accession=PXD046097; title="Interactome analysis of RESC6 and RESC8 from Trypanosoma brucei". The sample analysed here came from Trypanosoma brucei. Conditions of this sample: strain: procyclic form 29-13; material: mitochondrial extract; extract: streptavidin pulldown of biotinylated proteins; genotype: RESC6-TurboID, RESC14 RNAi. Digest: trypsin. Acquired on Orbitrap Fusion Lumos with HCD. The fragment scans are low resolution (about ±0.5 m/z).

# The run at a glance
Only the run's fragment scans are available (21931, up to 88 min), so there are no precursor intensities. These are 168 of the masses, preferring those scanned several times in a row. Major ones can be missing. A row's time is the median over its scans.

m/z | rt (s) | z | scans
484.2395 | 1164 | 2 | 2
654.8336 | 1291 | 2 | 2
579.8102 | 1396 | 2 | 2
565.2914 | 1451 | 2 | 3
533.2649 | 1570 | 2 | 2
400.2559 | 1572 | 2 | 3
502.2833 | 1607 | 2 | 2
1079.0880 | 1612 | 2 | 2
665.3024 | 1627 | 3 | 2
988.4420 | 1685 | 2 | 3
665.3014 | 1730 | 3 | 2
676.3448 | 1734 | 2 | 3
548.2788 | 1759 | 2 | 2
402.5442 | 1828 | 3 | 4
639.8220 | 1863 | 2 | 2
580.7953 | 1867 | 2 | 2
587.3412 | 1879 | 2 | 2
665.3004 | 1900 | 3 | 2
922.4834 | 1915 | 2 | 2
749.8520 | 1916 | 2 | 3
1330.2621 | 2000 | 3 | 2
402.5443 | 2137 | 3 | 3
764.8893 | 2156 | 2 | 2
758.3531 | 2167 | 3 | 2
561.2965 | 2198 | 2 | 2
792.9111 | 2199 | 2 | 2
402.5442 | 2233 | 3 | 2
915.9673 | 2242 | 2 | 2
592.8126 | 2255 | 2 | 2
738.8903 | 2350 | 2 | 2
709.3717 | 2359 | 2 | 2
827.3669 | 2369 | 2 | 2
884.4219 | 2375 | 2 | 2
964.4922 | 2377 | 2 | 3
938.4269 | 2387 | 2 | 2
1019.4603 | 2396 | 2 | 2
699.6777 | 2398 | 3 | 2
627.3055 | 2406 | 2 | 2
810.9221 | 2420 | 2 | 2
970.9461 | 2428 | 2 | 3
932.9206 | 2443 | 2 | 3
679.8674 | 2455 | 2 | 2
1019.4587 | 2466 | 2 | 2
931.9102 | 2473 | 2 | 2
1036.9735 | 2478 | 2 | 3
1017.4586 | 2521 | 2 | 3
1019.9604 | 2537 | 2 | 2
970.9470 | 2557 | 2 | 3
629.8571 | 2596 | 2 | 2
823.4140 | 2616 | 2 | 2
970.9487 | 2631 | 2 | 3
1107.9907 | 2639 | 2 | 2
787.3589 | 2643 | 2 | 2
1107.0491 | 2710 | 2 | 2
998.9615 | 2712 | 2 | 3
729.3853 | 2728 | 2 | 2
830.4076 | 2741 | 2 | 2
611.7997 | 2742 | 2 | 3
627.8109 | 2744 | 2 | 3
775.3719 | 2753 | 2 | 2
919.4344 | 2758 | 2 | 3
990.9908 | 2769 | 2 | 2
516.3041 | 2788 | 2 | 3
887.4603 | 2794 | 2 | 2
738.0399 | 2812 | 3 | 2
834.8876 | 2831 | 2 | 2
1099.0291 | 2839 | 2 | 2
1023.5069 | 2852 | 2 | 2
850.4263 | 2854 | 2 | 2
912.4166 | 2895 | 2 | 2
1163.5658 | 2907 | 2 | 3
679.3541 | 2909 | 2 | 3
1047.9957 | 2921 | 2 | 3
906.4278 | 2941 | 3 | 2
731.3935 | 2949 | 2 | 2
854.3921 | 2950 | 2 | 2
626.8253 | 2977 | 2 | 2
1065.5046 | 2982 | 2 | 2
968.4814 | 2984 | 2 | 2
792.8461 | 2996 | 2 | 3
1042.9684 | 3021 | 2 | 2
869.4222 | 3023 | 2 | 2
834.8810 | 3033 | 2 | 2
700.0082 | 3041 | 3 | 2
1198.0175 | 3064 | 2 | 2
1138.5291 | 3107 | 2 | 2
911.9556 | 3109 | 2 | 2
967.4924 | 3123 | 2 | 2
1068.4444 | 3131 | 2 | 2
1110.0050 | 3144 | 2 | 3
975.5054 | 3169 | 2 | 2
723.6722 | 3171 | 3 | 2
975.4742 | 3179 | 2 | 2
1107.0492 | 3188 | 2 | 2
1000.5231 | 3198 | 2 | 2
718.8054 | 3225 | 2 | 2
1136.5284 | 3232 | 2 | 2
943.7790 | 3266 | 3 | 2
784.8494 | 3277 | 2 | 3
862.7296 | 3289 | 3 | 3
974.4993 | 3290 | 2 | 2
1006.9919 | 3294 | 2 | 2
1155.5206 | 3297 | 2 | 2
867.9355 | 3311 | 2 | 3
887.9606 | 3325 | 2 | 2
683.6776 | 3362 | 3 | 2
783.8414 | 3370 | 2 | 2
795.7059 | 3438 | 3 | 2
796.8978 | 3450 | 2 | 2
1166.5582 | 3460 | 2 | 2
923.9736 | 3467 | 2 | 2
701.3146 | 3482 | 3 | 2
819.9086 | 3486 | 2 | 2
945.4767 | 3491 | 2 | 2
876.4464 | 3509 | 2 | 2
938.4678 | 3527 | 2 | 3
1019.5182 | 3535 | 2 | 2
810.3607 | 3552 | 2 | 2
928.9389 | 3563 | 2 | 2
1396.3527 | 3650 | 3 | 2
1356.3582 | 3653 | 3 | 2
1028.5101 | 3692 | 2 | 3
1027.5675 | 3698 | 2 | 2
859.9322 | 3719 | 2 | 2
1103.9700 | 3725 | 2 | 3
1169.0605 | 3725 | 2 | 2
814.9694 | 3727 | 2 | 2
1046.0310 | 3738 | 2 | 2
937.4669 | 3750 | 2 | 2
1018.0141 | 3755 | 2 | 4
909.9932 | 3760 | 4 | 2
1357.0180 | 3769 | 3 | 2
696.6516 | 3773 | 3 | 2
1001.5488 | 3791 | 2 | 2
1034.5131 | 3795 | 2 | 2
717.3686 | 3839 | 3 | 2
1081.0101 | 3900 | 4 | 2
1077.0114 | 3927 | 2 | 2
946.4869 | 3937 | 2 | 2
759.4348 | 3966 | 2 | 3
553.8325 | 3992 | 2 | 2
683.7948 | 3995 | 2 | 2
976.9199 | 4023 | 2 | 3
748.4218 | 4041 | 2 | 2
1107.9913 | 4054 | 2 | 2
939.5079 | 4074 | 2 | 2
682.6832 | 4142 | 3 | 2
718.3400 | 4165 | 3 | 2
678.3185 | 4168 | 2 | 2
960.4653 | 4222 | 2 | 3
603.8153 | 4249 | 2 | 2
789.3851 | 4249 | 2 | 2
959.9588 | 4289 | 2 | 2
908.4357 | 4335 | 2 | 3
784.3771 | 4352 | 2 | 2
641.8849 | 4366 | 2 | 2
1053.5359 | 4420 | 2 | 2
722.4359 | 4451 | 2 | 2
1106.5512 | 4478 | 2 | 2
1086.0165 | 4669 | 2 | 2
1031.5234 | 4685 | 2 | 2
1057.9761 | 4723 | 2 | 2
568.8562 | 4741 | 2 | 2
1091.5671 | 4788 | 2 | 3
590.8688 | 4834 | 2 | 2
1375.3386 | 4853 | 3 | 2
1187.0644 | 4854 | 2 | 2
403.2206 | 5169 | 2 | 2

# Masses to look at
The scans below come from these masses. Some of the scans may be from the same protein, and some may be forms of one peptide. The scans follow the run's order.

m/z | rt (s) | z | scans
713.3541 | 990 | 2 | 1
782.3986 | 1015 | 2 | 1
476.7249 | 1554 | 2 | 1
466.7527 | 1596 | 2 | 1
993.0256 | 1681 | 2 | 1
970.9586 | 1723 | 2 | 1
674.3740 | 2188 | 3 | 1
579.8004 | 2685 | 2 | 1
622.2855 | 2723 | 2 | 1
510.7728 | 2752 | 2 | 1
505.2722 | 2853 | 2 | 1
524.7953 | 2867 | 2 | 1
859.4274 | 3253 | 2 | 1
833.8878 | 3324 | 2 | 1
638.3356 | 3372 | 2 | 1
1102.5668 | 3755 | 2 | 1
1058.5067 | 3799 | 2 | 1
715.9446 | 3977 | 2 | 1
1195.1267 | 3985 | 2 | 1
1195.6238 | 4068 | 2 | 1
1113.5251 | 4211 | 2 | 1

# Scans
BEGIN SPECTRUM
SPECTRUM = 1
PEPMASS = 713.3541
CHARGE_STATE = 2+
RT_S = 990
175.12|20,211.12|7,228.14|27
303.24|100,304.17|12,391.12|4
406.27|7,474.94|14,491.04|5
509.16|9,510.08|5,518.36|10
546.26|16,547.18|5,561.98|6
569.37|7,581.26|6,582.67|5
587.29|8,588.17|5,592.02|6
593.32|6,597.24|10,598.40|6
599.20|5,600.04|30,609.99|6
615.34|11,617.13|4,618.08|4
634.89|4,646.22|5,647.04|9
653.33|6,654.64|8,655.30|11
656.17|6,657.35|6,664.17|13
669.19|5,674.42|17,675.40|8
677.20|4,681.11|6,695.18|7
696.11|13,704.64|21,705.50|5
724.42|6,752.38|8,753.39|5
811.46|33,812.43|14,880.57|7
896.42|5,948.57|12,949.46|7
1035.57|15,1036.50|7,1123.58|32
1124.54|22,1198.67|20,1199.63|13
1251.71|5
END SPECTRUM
Best hit: VQYSHHQGADKR 99%
From: Uncharacterized protein (Tb05.3C6.60, Q582F0)
Fragment assignments: y(1) = 175.12 | b(2)-NH3 = 211.12 | b(2) = 228.14 | y(2) = 303.24 | b(3) = 391.12 | y(7)++ = 406.27 | y(8)++ = 474.94 | y(9)++ = 518.36 | y(5) = 546.26 | y(5) isotope = 547.18 | a(5) = 587.29 | b(5)-H2O = 597.24 | y(10)++ = 600.04 | b(5) = 615.34 | y(6)-NH3 = 657.35 | y(11)++ = 664.17 | y(6) = 674.42 | y(6) isotope = 675.40 | p-H2O++ = 704.64 | a(6) = 724.42 | b(6) = 752.38 | y(7) = 811.46 | y(7) isotope = 812.43 | b(7) = 880.57 | y(8) = 948.57 | y(8) isotope = 949.46 | y(9) = 1035.57 | y(9) isotope = 1036.50 | b(10) = 1123.58 | b(10) isotope = 1124.54 | y(10) = 1198.67 | y(10) isotope = 1199.63 | b(11) = 1251.71

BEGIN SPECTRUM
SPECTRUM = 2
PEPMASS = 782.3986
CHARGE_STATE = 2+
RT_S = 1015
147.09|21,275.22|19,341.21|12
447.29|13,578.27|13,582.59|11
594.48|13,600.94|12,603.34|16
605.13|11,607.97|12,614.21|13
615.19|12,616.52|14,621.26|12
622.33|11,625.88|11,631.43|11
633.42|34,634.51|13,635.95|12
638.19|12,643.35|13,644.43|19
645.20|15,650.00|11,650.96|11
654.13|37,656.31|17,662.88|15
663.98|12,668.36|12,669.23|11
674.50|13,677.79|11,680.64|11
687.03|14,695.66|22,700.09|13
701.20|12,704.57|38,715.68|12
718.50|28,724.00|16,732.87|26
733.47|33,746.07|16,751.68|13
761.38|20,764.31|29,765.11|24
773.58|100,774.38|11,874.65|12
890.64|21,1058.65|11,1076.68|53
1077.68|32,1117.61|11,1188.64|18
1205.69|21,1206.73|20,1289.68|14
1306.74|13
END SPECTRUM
Best hit: VGTTEGEEKGEATKK 99%
From: Uncharacterized protein (Tb07.22O10.380, Q57XN5)
Fragment assignments: y(1) = 147.09 | y(2) = 275.22 | b(4)-H2O = 341.21 | y(4) = 447.29 | y(11)++ = 603.34 | y(6) = 633.42 | y(6) isotope = 634.51 | y(12)++ = 654.13 | b(7)-H2O = 656.31 | b(7) = 674.50 | y(13)++ = 704.57 | y(7) = 761.38 | p-H2O++ = 773.58 | y(8) = 890.64 | y(10)-H2O = 1058.65 | y(10) = 1076.68 | y(10) isotope = 1077.68 | b(11) = 1117.61 | b(12) = 1188.64 | y(11) = 1205.69 | y(11) isotope = 1206.73 | b(13) = 1289.68 | y(12) = 1306.74

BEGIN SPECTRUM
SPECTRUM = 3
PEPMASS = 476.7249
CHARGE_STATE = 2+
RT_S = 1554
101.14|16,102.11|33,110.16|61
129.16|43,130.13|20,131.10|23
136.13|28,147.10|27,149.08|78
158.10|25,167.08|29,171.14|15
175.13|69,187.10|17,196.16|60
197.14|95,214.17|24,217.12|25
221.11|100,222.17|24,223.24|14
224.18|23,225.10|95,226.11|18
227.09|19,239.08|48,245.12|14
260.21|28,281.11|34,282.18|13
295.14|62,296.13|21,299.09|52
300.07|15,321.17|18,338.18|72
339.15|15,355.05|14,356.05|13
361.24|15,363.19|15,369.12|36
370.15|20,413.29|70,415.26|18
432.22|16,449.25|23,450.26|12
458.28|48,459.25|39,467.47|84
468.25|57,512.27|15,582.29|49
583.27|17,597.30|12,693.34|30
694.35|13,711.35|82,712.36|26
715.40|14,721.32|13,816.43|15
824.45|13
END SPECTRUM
Best hit: QLEDEYR 99%
From: Uncharacterized protein (Tb05.3C6.60, Q582F0)
Fragment assignments: a(1) = 101.14 | immonium Y = 136.13 | y(1)-NH3 = 158.10 | y(1) = 175.13 | a(2) = 214.17 | b(2)-H2O = 224.18 | y(2)-NH3 = 321.17 | y(2) = 338.18 | y(3)-H2O = 449.25 | y(4) = 582.29 | y(4) isotope = 583.27 | b(5)-H2O = 597.30 | y(5)-H2O = 693.34 | y(5)-H2O isotope = 694.35 | y(5) = 711.35 | y(5) isotope = 712.36 | y(6) = 824.45

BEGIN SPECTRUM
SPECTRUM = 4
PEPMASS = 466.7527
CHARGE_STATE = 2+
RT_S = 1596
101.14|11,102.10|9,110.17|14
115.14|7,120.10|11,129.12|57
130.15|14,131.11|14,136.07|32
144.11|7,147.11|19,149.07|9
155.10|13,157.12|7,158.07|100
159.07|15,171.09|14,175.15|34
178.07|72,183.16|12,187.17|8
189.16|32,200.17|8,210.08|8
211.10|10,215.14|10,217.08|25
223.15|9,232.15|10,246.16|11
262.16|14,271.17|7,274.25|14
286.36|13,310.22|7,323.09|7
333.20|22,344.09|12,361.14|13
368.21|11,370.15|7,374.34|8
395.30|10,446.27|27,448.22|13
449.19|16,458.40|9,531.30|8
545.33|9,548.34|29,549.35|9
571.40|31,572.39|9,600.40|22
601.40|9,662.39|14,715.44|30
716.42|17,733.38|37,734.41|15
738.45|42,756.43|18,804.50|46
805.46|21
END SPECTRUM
Best hit: KAANPFER 90%
From: Kinteoplast poly(A) polymerase complex 1 subunit (Tb11.01.7510, Q381K1)
Fragment assignments: a(1) = 101.14 | immonium F = 120.10 | y(1)-H2O = 157.12 | y(1) = 175.15 | b(2)-NH3 = 183.16 | b(2) = 200.17 | b(3) = 271.17 | b(4)-NH3 = 368.21 | y(4)-NH3 = 531.30 | y(4) = 548.34 | y(4) isotope = 549.35 | y(5) = 662.39 | y(6) = 733.38 | y(6) isotope = 734.41 | y(7) = 804.50 | y(7) isotope = 805.46

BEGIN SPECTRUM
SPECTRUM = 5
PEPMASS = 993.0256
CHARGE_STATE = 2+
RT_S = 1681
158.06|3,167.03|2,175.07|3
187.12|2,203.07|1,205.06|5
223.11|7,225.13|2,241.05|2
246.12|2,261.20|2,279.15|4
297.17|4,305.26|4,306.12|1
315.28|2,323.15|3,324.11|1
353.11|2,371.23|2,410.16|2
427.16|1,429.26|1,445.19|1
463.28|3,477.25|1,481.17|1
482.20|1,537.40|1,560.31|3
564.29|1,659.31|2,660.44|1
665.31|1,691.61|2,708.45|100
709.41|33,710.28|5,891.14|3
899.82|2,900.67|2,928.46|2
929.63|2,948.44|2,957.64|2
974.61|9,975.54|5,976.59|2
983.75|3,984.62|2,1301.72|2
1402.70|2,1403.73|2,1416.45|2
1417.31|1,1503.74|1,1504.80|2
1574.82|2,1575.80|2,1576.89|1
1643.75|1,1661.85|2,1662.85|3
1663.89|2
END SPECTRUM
Best hit: no reliable match

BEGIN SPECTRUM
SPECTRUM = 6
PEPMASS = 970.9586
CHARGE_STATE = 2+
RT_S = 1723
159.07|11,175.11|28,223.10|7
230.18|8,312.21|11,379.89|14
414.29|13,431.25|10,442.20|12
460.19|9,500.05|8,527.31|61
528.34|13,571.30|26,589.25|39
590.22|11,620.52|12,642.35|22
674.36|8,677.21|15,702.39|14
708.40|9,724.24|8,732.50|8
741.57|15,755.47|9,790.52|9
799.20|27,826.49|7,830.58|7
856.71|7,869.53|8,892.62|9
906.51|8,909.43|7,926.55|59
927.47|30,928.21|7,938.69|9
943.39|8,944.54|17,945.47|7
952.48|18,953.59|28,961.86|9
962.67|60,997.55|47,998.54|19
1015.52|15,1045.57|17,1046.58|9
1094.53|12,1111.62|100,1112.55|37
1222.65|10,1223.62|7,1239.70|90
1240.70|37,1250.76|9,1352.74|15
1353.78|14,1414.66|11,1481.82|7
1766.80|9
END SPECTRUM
Best hit: SAADDEIKNAGNLDSQHR 99%
From: Uncharacterized protein (Tb07.22O10.380, Q57XN5)
Fragment assignments: b(2) = 159.07 | y(1) = 175.11 | b(3) = 230.18 | y(2) = 312.21 | b(5)-H2O = 442.20 | b(5) = 460.19 | y(4) = 527.31 | y(4) isotope = 528.34 | b(6)-H2O = 571.30 | b(6) = 589.25 | b(6) isotope = 590.22 | y(11)++ = 620.52 | y(5) = 642.35 | a(7) = 674.36 | y(12)++ = 677.21 | b(7) = 702.39 | y(13)-H2O++ = 732.50 | y(13)++ = 741.57 | y(6) = 755.47 | y(14)++ = 799.20 | b(8) = 830.58 | y(15)++ = 856.71 | y(7) = 869.53 | y(8)-NH3 = 909.43 | y(8) = 926.55 | b(9) = 944.54 | b(9) isotope = 945.47 | p-H2O++ = 961.86 | y(9) = 997.55 | b(10) = 1015.52 | y(10)-NH3 = 1094.53 | y(10) = 1111.62 | y(10) isotope = 1112.55 | y(11)-NH3 = 1222.65 | y(11)-NH3 isotope = 1223.62 | y(11) = 1239.70 | y(11) isotope = 1240.70 | y(12) = 1352.74 | y(12) isotope = 1353.78 | b(14) = 1414.66 | y(13) = 1481.82 | b(17) = 1766.80

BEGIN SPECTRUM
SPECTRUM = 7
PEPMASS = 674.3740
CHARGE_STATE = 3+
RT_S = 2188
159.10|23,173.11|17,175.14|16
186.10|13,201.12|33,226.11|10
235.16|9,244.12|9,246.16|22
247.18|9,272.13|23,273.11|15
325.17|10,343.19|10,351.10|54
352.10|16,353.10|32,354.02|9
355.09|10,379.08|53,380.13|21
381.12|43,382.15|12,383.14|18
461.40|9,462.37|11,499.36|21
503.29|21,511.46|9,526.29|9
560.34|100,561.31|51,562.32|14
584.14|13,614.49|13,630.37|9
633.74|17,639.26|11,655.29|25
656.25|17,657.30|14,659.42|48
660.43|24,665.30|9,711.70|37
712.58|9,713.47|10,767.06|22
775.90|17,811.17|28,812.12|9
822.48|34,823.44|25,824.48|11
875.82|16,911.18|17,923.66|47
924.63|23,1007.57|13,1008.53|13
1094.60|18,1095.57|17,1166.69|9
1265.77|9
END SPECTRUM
Best hit: EAAEAQGVVDKPLVDVKPR 99%
From: Uncharacterized protein (Tb07.22O10.380, Q57XN5)
Fragment assignments: a(2) = 173.11 | y(1) = 175.14 | b(2) = 201.12 | a(3) = 244.12 | b(3) or y(2) = 272.13 | b(4)-H2O = 383.14 | y(8)++ = 462.37 | y(4) = 499.36 | y(9)++ = 526.29 | y(5) = 614.49 | y(11)++ = 633.74 | b(7)-H2O = 639.26 | y(13)++ = 711.70 | y(6) = 713.47 | y(15)++ = 811.17 | y(16)++ or b(17)++ = 875.82 | y(17)++ = 911.18 | y(8) = 923.66 | y(8) isotope = 924.63 | y(10) = 1166.69 | y(11) = 1265.77

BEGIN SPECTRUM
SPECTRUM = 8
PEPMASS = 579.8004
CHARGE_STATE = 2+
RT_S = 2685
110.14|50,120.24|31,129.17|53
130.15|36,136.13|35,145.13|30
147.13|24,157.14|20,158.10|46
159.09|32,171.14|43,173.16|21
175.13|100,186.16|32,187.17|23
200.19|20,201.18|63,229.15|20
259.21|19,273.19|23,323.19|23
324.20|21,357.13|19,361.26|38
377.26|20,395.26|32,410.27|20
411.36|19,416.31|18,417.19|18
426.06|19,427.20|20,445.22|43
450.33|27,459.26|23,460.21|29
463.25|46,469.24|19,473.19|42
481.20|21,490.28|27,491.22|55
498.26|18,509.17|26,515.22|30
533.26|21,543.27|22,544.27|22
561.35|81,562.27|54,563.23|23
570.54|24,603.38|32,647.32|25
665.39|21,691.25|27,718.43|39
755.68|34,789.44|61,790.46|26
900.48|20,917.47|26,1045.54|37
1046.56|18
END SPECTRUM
Best hit: LGAQADLEWR 99%
From: Uncharacterized protein (Tb05.3C6.60, Q582F0)
Fragment assignments: y(1)-H2O = 157.14 | b(2) = 171.14 | y(1) = 175.13 | y(2) = 361.26 | y(6)++ = 395.26 | y(7)++ = 459.26 | y(3) = 490.28 | y(4) = 603.38 | y(5) = 718.43 | y(6) = 789.44 | y(6) isotope = 790.46 | y(7)-NH3 = 900.48 | y(7) = 917.47 | y(9) = 1045.54 | y(9) isotope = 1046.56

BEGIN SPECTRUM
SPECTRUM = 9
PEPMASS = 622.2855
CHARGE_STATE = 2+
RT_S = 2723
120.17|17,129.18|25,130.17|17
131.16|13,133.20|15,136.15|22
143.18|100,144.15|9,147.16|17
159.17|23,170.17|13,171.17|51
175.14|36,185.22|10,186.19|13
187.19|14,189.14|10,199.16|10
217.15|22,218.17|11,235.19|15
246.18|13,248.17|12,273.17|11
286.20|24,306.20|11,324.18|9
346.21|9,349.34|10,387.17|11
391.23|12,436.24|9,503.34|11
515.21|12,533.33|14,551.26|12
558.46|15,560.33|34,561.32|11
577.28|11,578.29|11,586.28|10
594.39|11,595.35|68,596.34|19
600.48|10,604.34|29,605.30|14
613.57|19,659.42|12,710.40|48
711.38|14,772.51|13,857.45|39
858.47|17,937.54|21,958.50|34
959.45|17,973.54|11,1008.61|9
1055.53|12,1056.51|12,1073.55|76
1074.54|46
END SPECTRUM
Best hit: AVDTFDGFTDR 99%
From: Dynein heavy chain, putative (Tb11.02.0760, Q386I6)
Fragment assignments: immonium F = 120.17 | a(2) = 143.18 | b(2) = 171.17 | y(1) = 175.14 | y(2)-NH3 = 273.17 | b(3) = 286.20 | b(4) = 387.17 | y(3) = 391.23 | y(5)-H2O = 577.28 | y(5) = 595.35 | y(5) isotope = 596.34 | p-H2O++ = 613.57 | y(6) = 710.40 | y(6) isotope = 711.38 | y(7) = 857.45 | y(7) isotope = 858.47 | y(8) = 958.50 | y(8) isotope = 959.45 | y(9)-H2O = 1055.53 | y(9)-NH3 = 1056.51 | y(9) = 1073.55 | y(9) isotope = 1074.54

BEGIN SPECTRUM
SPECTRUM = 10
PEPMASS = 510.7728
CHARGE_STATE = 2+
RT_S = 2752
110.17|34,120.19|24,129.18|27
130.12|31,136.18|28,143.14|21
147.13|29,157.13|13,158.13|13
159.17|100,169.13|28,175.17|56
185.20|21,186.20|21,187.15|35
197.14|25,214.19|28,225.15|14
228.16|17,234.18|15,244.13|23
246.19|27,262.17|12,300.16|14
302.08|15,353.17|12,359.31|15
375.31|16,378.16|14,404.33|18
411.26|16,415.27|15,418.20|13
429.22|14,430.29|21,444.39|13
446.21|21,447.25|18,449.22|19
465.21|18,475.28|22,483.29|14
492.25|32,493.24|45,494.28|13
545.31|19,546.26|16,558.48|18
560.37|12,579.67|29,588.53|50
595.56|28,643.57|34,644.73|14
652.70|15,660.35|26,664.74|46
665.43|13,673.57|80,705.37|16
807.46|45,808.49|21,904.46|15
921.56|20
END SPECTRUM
Best hit: VNFDDALVK 99%
From: Dynein heavy chain, putative (Tb11.02.0760, Q386I6)
Fragment assignments: immonium F = 120.19 | y(1)-NH3 = 130.12 | y(1) = 147.13 | a(2) = 186.20 | b(2)-NH3 = 197.14 | b(2) = 214.19 | y(2)-H2O = 228.16 | y(2) = 246.19 | y(3) = 359.31 | y(7)++ = 404.33 | y(4) = 430.29 | y(5) = 545.31 | y(6) = 660.35 | y(7) = 807.46 | y(7) isotope = 808.49 | y(8)-NH3 = 904.46 | y(8) = 921.56

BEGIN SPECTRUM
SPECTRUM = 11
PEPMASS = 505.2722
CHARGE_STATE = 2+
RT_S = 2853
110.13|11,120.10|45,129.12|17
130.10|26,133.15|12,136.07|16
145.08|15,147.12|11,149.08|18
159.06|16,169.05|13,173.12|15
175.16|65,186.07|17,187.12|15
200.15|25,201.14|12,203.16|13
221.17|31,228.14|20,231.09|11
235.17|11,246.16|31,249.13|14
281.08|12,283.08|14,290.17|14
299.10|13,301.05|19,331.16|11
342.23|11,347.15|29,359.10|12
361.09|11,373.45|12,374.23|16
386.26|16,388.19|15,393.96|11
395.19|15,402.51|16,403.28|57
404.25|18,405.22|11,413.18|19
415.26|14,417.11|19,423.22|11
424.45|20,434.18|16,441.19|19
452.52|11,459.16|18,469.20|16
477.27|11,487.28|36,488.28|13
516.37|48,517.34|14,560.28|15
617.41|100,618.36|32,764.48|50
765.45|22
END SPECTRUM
Best hit: SGTFTILDR 99%
From: Dynein heavy chain, putative (Tb11.02.0760, Q386I6)
Fragment assignments: immonium F = 120.10 | b(2) = 145.08 | y(1) = 175.16 | b(3)-H2O = 228.14 | b(3) = 246.16 | y(2) = 290.17 | y(3)-NH3 = 386.26 | y(3) = 403.28 | y(3) isotope = 404.25 | y(4) = 516.37 | y(4) isotope = 517.34 | y(5) = 617.41 | y(5) isotope = 618.36 | y(6) = 764.48 | y(6) isotope = 765.45

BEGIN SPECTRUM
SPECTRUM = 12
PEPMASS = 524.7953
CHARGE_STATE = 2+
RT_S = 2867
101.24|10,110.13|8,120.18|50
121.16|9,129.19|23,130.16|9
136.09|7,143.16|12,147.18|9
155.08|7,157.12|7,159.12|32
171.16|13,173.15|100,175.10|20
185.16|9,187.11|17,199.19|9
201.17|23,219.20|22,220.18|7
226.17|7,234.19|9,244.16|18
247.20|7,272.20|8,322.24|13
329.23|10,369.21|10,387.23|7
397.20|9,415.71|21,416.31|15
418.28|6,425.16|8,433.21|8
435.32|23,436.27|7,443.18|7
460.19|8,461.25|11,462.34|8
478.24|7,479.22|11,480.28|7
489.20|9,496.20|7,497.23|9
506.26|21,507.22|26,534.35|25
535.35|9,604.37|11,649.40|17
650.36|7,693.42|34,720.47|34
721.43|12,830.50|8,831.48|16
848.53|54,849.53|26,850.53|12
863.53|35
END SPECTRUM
Best hit: TVQADVLFR 99%
From: Dynein heavy chain, putative (Tb11.02.0760, Q386I6)
Fragment assignments: immonium F = 120.18 | y(1)-H2O = 157.12 | a(2) = 173.15 | y(1) = 175.10 | b(2) = 201.17 | y(2) = 322.24 | b(3) = 329.23 | y(3)-NH3 = 418.28 | y(3) = 435.32 | y(3) isotope = 436.27 | b(5)-H2O = 497.23 | y(4) = 534.35 | y(4) isotope = 535.35 | y(5) = 649.40 | y(5) isotope = 650.36 | y(6) = 720.47 | y(6) isotope = 721.43 | y(7)-H2O = 830.50 | y(7)-NH3 = 831.48 | y(7) = 848.53 | y(7) isotope = 849.53

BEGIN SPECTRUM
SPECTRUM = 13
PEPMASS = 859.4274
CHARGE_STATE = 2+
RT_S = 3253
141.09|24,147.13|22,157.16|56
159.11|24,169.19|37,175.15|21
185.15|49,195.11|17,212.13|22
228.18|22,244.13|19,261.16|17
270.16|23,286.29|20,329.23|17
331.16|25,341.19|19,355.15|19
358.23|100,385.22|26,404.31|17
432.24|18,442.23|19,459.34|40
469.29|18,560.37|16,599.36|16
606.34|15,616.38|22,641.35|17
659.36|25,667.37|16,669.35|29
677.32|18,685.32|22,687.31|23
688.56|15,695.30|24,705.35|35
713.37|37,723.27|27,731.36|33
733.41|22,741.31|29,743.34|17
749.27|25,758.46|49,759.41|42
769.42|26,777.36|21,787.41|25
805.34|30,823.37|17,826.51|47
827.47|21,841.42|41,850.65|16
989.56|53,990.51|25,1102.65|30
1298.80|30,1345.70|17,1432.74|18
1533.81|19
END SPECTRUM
Best hit: AITSNELYGYFTPNK 99%
From: Dynein heavy chain, putative (Tb11.02.0760, Q386I6)
Fragment assignments: y(1) = 147.13 | a(2) = 157.16 | b(2) = 185.15 | y(2) = 261.16 | b(3) = 286.29 | y(3)-NH3 = 341.19 | y(3) = 358.23 | y(4)-NH3 = 442.23 | y(4) = 459.34 | b(5)-H2O = 469.29 | b(6)-NH3 = 599.36 | y(5) = 606.34 | b(6) = 616.38 | y(13)-H2O++ = 758.46 | y(6) = 769.42 | y(7) = 826.51 | y(7) isotope = 827.47 | p-H2O++ = 850.65 | y(8) = 989.56 | y(8) isotope = 990.51 | y(9) = 1102.65 | y(11) = 1345.70 | y(12) = 1432.74 | y(13) = 1533.81

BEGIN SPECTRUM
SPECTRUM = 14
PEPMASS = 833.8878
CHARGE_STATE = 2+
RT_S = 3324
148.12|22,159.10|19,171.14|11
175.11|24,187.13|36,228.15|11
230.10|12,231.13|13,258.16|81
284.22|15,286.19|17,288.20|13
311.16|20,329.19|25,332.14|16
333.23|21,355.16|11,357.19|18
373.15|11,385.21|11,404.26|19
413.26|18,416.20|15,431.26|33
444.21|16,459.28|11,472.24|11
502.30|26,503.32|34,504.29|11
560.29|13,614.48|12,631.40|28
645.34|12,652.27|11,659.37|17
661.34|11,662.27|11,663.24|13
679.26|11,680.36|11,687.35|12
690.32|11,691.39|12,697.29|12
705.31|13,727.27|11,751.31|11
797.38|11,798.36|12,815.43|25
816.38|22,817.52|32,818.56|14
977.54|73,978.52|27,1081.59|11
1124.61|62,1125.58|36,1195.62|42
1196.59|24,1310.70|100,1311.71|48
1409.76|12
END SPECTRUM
Best hit: ADAVDAFC[+57.0215]WQSQLR 99%
From: Dynein heavy chain, putative (Tb11.02.0760, Q386I6)
Fragment assignments: y(1) = 175.11 | b(2) = 187.13 | a(3) = 230.10 | b(3) = 258.16 | y(2) = 288.20 | a(4) = 329.19 | b(4) = 357.19 | y(3) = 416.20 | a(5) = 444.21 | b(5) = 472.24 | y(4) = 503.32 | y(4) isotope = 504.29 | y(5) = 631.40 | b(7) = 690.32 | y(11)++ = 705.31 | y(13)++ = 798.36 | y(6) = 817.52 | y(6) isotope = 818.56 | y(7) = 977.54 | y(7) isotope = 978.52 | y(8) = 1124.61 | y(8) isotope = 1125.58 | y(9) = 1195.62 | y(9) isotope = 1196.59 | y(10) = 1310.70 | y(10) isotope = 1311.71 | y(11) = 1409.76

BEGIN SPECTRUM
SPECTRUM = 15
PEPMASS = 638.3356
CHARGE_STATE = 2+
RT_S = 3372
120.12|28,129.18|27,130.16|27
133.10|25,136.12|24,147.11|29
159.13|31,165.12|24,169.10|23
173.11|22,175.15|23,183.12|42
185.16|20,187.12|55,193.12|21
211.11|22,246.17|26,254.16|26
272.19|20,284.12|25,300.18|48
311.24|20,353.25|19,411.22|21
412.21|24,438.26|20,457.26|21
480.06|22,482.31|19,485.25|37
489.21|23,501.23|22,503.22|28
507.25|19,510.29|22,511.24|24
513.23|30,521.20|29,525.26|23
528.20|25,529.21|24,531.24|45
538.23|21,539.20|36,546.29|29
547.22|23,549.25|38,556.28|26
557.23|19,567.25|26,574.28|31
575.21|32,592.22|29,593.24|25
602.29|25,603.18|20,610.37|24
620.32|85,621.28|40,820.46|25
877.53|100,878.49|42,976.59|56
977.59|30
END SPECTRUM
Best hit: EGIVGSIMNEVK 99%
From: Dynein heavy chain, putative (Tb11.02.0760, Q386I6)
Fragment assignments: y(1)-H2O = 129.18 | y(1)-NH3 = 130.16 | y(1) = 147.11 | a(2) = 159.13 | b(2)-H2O = 169.10 | b(2) = 187.12 | y(2) = 246.17 | a(3) = 272.19 | b(3) = 300.18 | b(5)-H2O = 438.26 | y(4) = 489.21 | b(6)-H2O = 525.26 | y(11)++ = 574.28 | y(5)-H2O = 602.29 | y(5) = 620.32 | y(5) isotope = 621.28 | y(7) = 820.46 | y(8) = 877.53 | y(8) isotope = 878.49 | y(9) = 976.59 | y(9) isotope = 977.59

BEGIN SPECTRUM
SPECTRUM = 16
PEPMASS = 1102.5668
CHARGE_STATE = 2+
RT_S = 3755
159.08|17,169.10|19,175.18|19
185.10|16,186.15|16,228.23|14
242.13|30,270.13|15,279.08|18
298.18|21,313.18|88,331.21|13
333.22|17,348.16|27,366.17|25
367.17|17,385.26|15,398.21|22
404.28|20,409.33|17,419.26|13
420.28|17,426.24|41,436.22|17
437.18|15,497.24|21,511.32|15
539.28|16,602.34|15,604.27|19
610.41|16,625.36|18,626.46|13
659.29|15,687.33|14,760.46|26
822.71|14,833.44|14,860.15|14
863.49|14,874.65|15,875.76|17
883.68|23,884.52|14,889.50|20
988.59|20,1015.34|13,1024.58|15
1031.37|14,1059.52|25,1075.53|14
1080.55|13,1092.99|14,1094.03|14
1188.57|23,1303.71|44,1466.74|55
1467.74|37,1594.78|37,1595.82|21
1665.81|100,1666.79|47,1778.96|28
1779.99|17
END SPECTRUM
Best hit: LQALIAQYDEAVESANAIER 99%
From: Dynein heavy chain, putative (Tb11.02.0760, Q386I6)
Fragment assignments: y(1) = 175.18 | b(2) = 242.13 | b(3) = 313.18 | b(4)-NH3 = 409.33 | b(4) = 426.24 | a(5) = 511.32 | b(5) = 539.28 | y(5) = 602.34 | b(6) = 610.41 | y(7) = 760.46 | y(15)++ = 833.44 | b(8)-H2O = 883.68 | y(8) = 889.50 | y(9) = 988.59 | y(10) = 1059.52 | y(11) = 1188.57 | y(12) = 1303.71 | y(13) = 1466.74 | y(13) isotope = 1467.74 | y(14) = 1594.78 | y(14) isotope = 1595.82 | y(15) = 1665.81 | y(15) isotope = 1666.79 | y(16) = 1778.96 | y(16) isotope = 1779.99

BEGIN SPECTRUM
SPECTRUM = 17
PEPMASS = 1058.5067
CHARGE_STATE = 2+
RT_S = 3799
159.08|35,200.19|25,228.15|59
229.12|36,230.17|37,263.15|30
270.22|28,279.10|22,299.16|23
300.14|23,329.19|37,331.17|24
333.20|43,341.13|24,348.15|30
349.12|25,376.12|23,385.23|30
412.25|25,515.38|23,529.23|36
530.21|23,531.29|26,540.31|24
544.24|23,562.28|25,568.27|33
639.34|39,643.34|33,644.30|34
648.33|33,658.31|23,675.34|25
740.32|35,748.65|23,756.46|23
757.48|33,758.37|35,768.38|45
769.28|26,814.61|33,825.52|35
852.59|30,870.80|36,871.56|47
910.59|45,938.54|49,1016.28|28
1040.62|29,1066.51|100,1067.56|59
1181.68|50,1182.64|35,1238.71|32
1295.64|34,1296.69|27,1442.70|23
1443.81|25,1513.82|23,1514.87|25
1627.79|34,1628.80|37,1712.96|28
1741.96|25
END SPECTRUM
Best hit: RFTYAEGLQN[+0.9840]GGFANIIDE 90%; or RFTYAEGLQ[+0.9840]NGGFANIIDE 10%
Same sequence; the site is what is uncertain.
From: LicD/FKTN/FKRP nucleotidyltransferase domain-containing protein (Tb11.01.6180, Q381Y0)
Fragment assignments under the best match: y(2) = 263.15 | y(3) = 376.12 | a(4) = 540.31 | b(4) = 568.27 | b(5) = 639.34 | b(12)++ = 648.33 | b(14)++ = 757.48 | b(6) = 768.38 | b(6) isotope = 769.28 | b(15)++ = 814.61 | b(7) = 825.52 | b(8) = 938.54 | b(9) = 1066.51 | b(9) isotope = 1067.56 | b(10) = 1181.68 | b(10) isotope = 1182.64 | b(11) = 1238.71 | b(12) = 1295.64 | b(12) isotope = 1296.69 | b(13) = 1442.70 | b(13) isotope = 1443.81 | b(14) = 1513.82 | b(14) isotope = 1514.87 | b(15) = 1627.79 | b(15) isotope = 1628.80

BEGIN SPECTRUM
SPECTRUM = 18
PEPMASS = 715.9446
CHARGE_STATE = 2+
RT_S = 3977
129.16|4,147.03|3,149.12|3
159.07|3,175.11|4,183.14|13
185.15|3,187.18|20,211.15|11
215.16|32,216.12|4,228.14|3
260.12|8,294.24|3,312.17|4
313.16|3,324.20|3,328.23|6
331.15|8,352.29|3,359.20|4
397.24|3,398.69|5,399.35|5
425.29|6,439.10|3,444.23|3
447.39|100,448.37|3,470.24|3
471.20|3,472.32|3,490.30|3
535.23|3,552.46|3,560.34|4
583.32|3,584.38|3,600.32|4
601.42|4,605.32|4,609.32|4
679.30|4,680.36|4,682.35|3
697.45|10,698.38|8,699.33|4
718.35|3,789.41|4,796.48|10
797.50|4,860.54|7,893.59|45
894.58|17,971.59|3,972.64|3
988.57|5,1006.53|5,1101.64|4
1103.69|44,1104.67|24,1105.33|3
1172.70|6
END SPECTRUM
Best hit: TLLPLPPVQLPSR 99%
From: Dynein heavy chain, putative (Tb11.02.0760, Q386I6)
Fragment assignments: y(1) = 175.11 | a(2) = 187.18 | b(2) = 215.16 | b(3) = 328.23 | y(3) = 359.20 | a(4) = 397.24 | b(4) = 425.29 | y(8)++ = 447.39 | y(4) = 472.32 | y(10)++ = 552.46 | y(5)-NH3 = 583.32 | y(5) = 600.32 | y(6)-NH3 = 682.35 | y(7) = 796.48 | y(7) isotope = 797.50 | y(8) = 893.59 | y(8) isotope = 894.58 | y(9)-H2O = 988.57 | y(9) = 1006.53 | y(10) = 1103.69 | y(10) isotope = 1104.67

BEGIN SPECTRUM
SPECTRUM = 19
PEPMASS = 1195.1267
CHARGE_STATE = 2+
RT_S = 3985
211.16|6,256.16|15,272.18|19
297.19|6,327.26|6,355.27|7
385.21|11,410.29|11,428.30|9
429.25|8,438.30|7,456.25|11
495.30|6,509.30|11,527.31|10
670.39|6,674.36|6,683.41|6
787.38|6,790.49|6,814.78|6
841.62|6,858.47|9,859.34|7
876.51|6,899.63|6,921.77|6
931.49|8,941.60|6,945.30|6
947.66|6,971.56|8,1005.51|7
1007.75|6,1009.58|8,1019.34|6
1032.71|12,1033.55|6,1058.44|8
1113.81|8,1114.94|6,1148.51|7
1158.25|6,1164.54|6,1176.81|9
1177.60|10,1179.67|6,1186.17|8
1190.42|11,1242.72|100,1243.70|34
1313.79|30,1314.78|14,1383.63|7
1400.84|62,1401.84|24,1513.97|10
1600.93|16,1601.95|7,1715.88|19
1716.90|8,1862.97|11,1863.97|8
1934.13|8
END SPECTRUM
Best hit: AALVTAFDSISAPLTSNGSNSIPR 99%
From: Uncharacterized protein (Tb07.22O10.380, Q57XN5)
Fragment assignments: b(3) = 256.16 | y(2) = 272.18 | a(4) = 327.26 | b(4) = 355.27 | y(3) = 385.21 | a(5) = 428.30 | b(5)-H2O = 438.30 | b(5) = 456.25 | b(6)-H2O = 509.30 | b(6) = 527.31 | b(7) = 674.36 | b(9)-H2O or y(17)++ = 858.47 | b(9) = 876.51 | y(9) = 931.49 | b(10)-H2O = 971.56 | y(10) = 1032.71 | y(10) isotope = 1033.55 | p-H2O++ = 1186.17 | y(12) = 1242.72 | y(12) isotope = 1243.70 | y(13) = 1313.79 | y(13) isotope = 1314.78 | y(14)-NH3 = 1383.63 | y(14) = 1400.84 | y(14) isotope = 1401.84 | y(15) = 1513.97 | y(16) = 1600.93 | y(16) isotope = 1601.95 | y(17) = 1715.88 | y(18) = 1862.97 | y(18) isotope = 1863.97 | y(19) = 1934.13

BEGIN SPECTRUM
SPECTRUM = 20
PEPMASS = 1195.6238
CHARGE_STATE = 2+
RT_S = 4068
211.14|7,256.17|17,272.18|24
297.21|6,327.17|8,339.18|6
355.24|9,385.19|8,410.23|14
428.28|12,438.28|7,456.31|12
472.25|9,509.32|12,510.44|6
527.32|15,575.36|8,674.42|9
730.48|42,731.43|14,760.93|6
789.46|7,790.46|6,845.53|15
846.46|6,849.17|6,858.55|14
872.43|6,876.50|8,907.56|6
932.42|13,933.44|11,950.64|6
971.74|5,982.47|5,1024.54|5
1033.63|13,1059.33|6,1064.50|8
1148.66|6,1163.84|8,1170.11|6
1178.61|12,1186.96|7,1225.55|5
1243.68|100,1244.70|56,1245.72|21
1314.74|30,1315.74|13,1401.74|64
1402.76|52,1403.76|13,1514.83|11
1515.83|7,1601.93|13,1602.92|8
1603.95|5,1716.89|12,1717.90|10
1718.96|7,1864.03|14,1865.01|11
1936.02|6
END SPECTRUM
Compared with scan 19, the neutral mass is about 0.99 Da heavier. Recurring here: scan 19's b(3), b(4), b(5), b(6), b(7), b(9), y(2) and y(3).
Best hit: AALVTAFDSISAPLTSN[+0.9840]GSNSIPR 80%; or AALVTAFDSISAPLTSNGSN[+0.9840]SIPR 10%
Same sequence; the site is what is uncertain.
From: Uncharacterized protein (Tb07.22O10.380, Q57XN5)
Fragment assignments under the best match: b(3) = 256.17 | y(2) = 272.18 | a(4) = 327.17 | b(4) = 355.24 | y(3) = 385.19 | a(5) = 428.28 | b(5)-H2O = 438.28 | b(5) = 456.31 | y(4) = 472.25 | b(6)-H2O = 509.32 | b(6) = 527.32 | b(7) = 674.42 | y(7) = 730.48 | y(7) isotope = 731.43 | b(8) = 789.46 | y(8) = 845.53 | y(8) isotope = 846.46 | b(9)-H2O = 858.55 | b(9) = 876.50 | y(9) = 932.42 | b(10)-H2O = 971.74 | y(10) = 1033.63 | y(12)-H2O = 1225.55 | y(12) = 1243.68 | y(13) = 1314.74 | y(13) isotope = 1315.74 | y(14) = 1401.74 | y(14) isotope = 1402.76 | y(15) = 1514.83 | y(15) isotope = 1515.83 | y(16) = 1601.93 | y(16) isotope = 1602.92 | y(17) = 1716.89 | y(18) = 1864.03 | y(18) isotope = 1865.01

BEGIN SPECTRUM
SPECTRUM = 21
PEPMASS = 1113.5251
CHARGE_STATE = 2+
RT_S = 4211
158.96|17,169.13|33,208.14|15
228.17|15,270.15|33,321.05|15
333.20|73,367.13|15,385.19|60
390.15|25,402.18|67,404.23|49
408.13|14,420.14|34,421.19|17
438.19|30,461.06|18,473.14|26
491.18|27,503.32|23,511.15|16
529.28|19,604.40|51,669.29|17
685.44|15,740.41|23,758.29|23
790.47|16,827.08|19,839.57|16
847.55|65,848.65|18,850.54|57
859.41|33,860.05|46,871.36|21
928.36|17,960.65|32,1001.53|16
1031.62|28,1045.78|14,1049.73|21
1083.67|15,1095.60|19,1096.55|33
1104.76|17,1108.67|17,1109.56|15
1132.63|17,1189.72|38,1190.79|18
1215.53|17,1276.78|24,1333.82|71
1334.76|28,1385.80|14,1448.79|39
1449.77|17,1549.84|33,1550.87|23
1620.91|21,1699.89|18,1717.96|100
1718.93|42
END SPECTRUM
Best hit: no reliable match

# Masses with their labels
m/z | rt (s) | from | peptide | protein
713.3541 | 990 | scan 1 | VQYSHHQGADKR | Tb05.3C6.60
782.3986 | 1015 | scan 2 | VGTTEGEEKGEATKK | Tb07.22O10.380
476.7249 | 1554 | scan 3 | QLEDEYR | Tb05.3C6.60
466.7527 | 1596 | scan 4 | KAANPFER | Kinteoplast poly(A) polymerase complex 1 subunit (Q381K1)
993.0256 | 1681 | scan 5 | unknown | -
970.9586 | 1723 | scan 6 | SAADDEIKNAGNLDSQHR | Tb07.22O10.380
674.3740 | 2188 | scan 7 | EAAEAQGVVDKPLVDVKPR | Tb07.22O10.380
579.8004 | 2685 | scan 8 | LGAQADLEWR | Tb05.3C6.60
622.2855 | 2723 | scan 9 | AVDTFDGFTDR | Dynein heavy chain, putative (Q386I6)
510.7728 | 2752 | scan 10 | VNFDDALVK | Dynein heavy chain, putative (Q386I6)
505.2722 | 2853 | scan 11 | SGTFTILDR | Dynein heavy chain, putative (Q386I6)
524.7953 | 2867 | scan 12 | TVQADVLFR | Dynein heavy chain, putative (Q386I6)
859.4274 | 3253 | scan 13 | AITSNELYGYFTPNK | Dynein heavy chain, putative (Q386I6)
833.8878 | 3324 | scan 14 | ADAVDAFC[+57.0215]WQSQLR | Dynein heavy chain, putative (Q386I6)
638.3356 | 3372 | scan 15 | EGIVGSIMNEVK | Dynein heavy chain, putative (Q386I6)
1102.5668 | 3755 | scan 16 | LQALIAQYDEAVESANAIER | Dynein heavy chain, putative (Q386I6)
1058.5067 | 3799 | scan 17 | RFTYAEGLQN[+0.9840]GGFANIIDE (site uncertain) | LicD/FKTN/FKRP nucleotidyltransferase domain-containing protein (Q381Y0)
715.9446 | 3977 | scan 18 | TLLPLPPVQLPSR | Dynein heavy chain, putative (Q386I6)
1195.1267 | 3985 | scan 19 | AALVTAFDSISAPLTSNGSNSIPR | Tb07.22O10.380
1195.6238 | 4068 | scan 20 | AALVTAFDSISAPLTSN[+0.9840]GSNSIPR (site uncertain) | Tb07.22O10.380
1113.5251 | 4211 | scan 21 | unknown | -

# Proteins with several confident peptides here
- Scans 1, 3 and 8: 3 peptides of Uncharacterized protein (Tb05.3C6.60, Q582F0). These scans cover residues 89-100, 347-356 and 519-525 of its 529 residues.
- Scans 2, 6, 7, 19 and 20: 4 peptides of Uncharacterized protein (Tb07.22O10.380, Q57XN5). These scans cover residues 219-242, 569-586, 658-672 and 767-785 of its 951 residues.
- Scans 9, 10, 11, 12, 13, 14, 15, 16 and 18: 9 peptides of Dynein heavy chain, putative (Tb11.02.0760, Q386I6). These scans cover residues 168-180, 529-539, 669-677, 1848-1861, 2240-2254, 2665-2673, 2983-2994, 3389-3408 and 4360-4368 of its 4658 residues.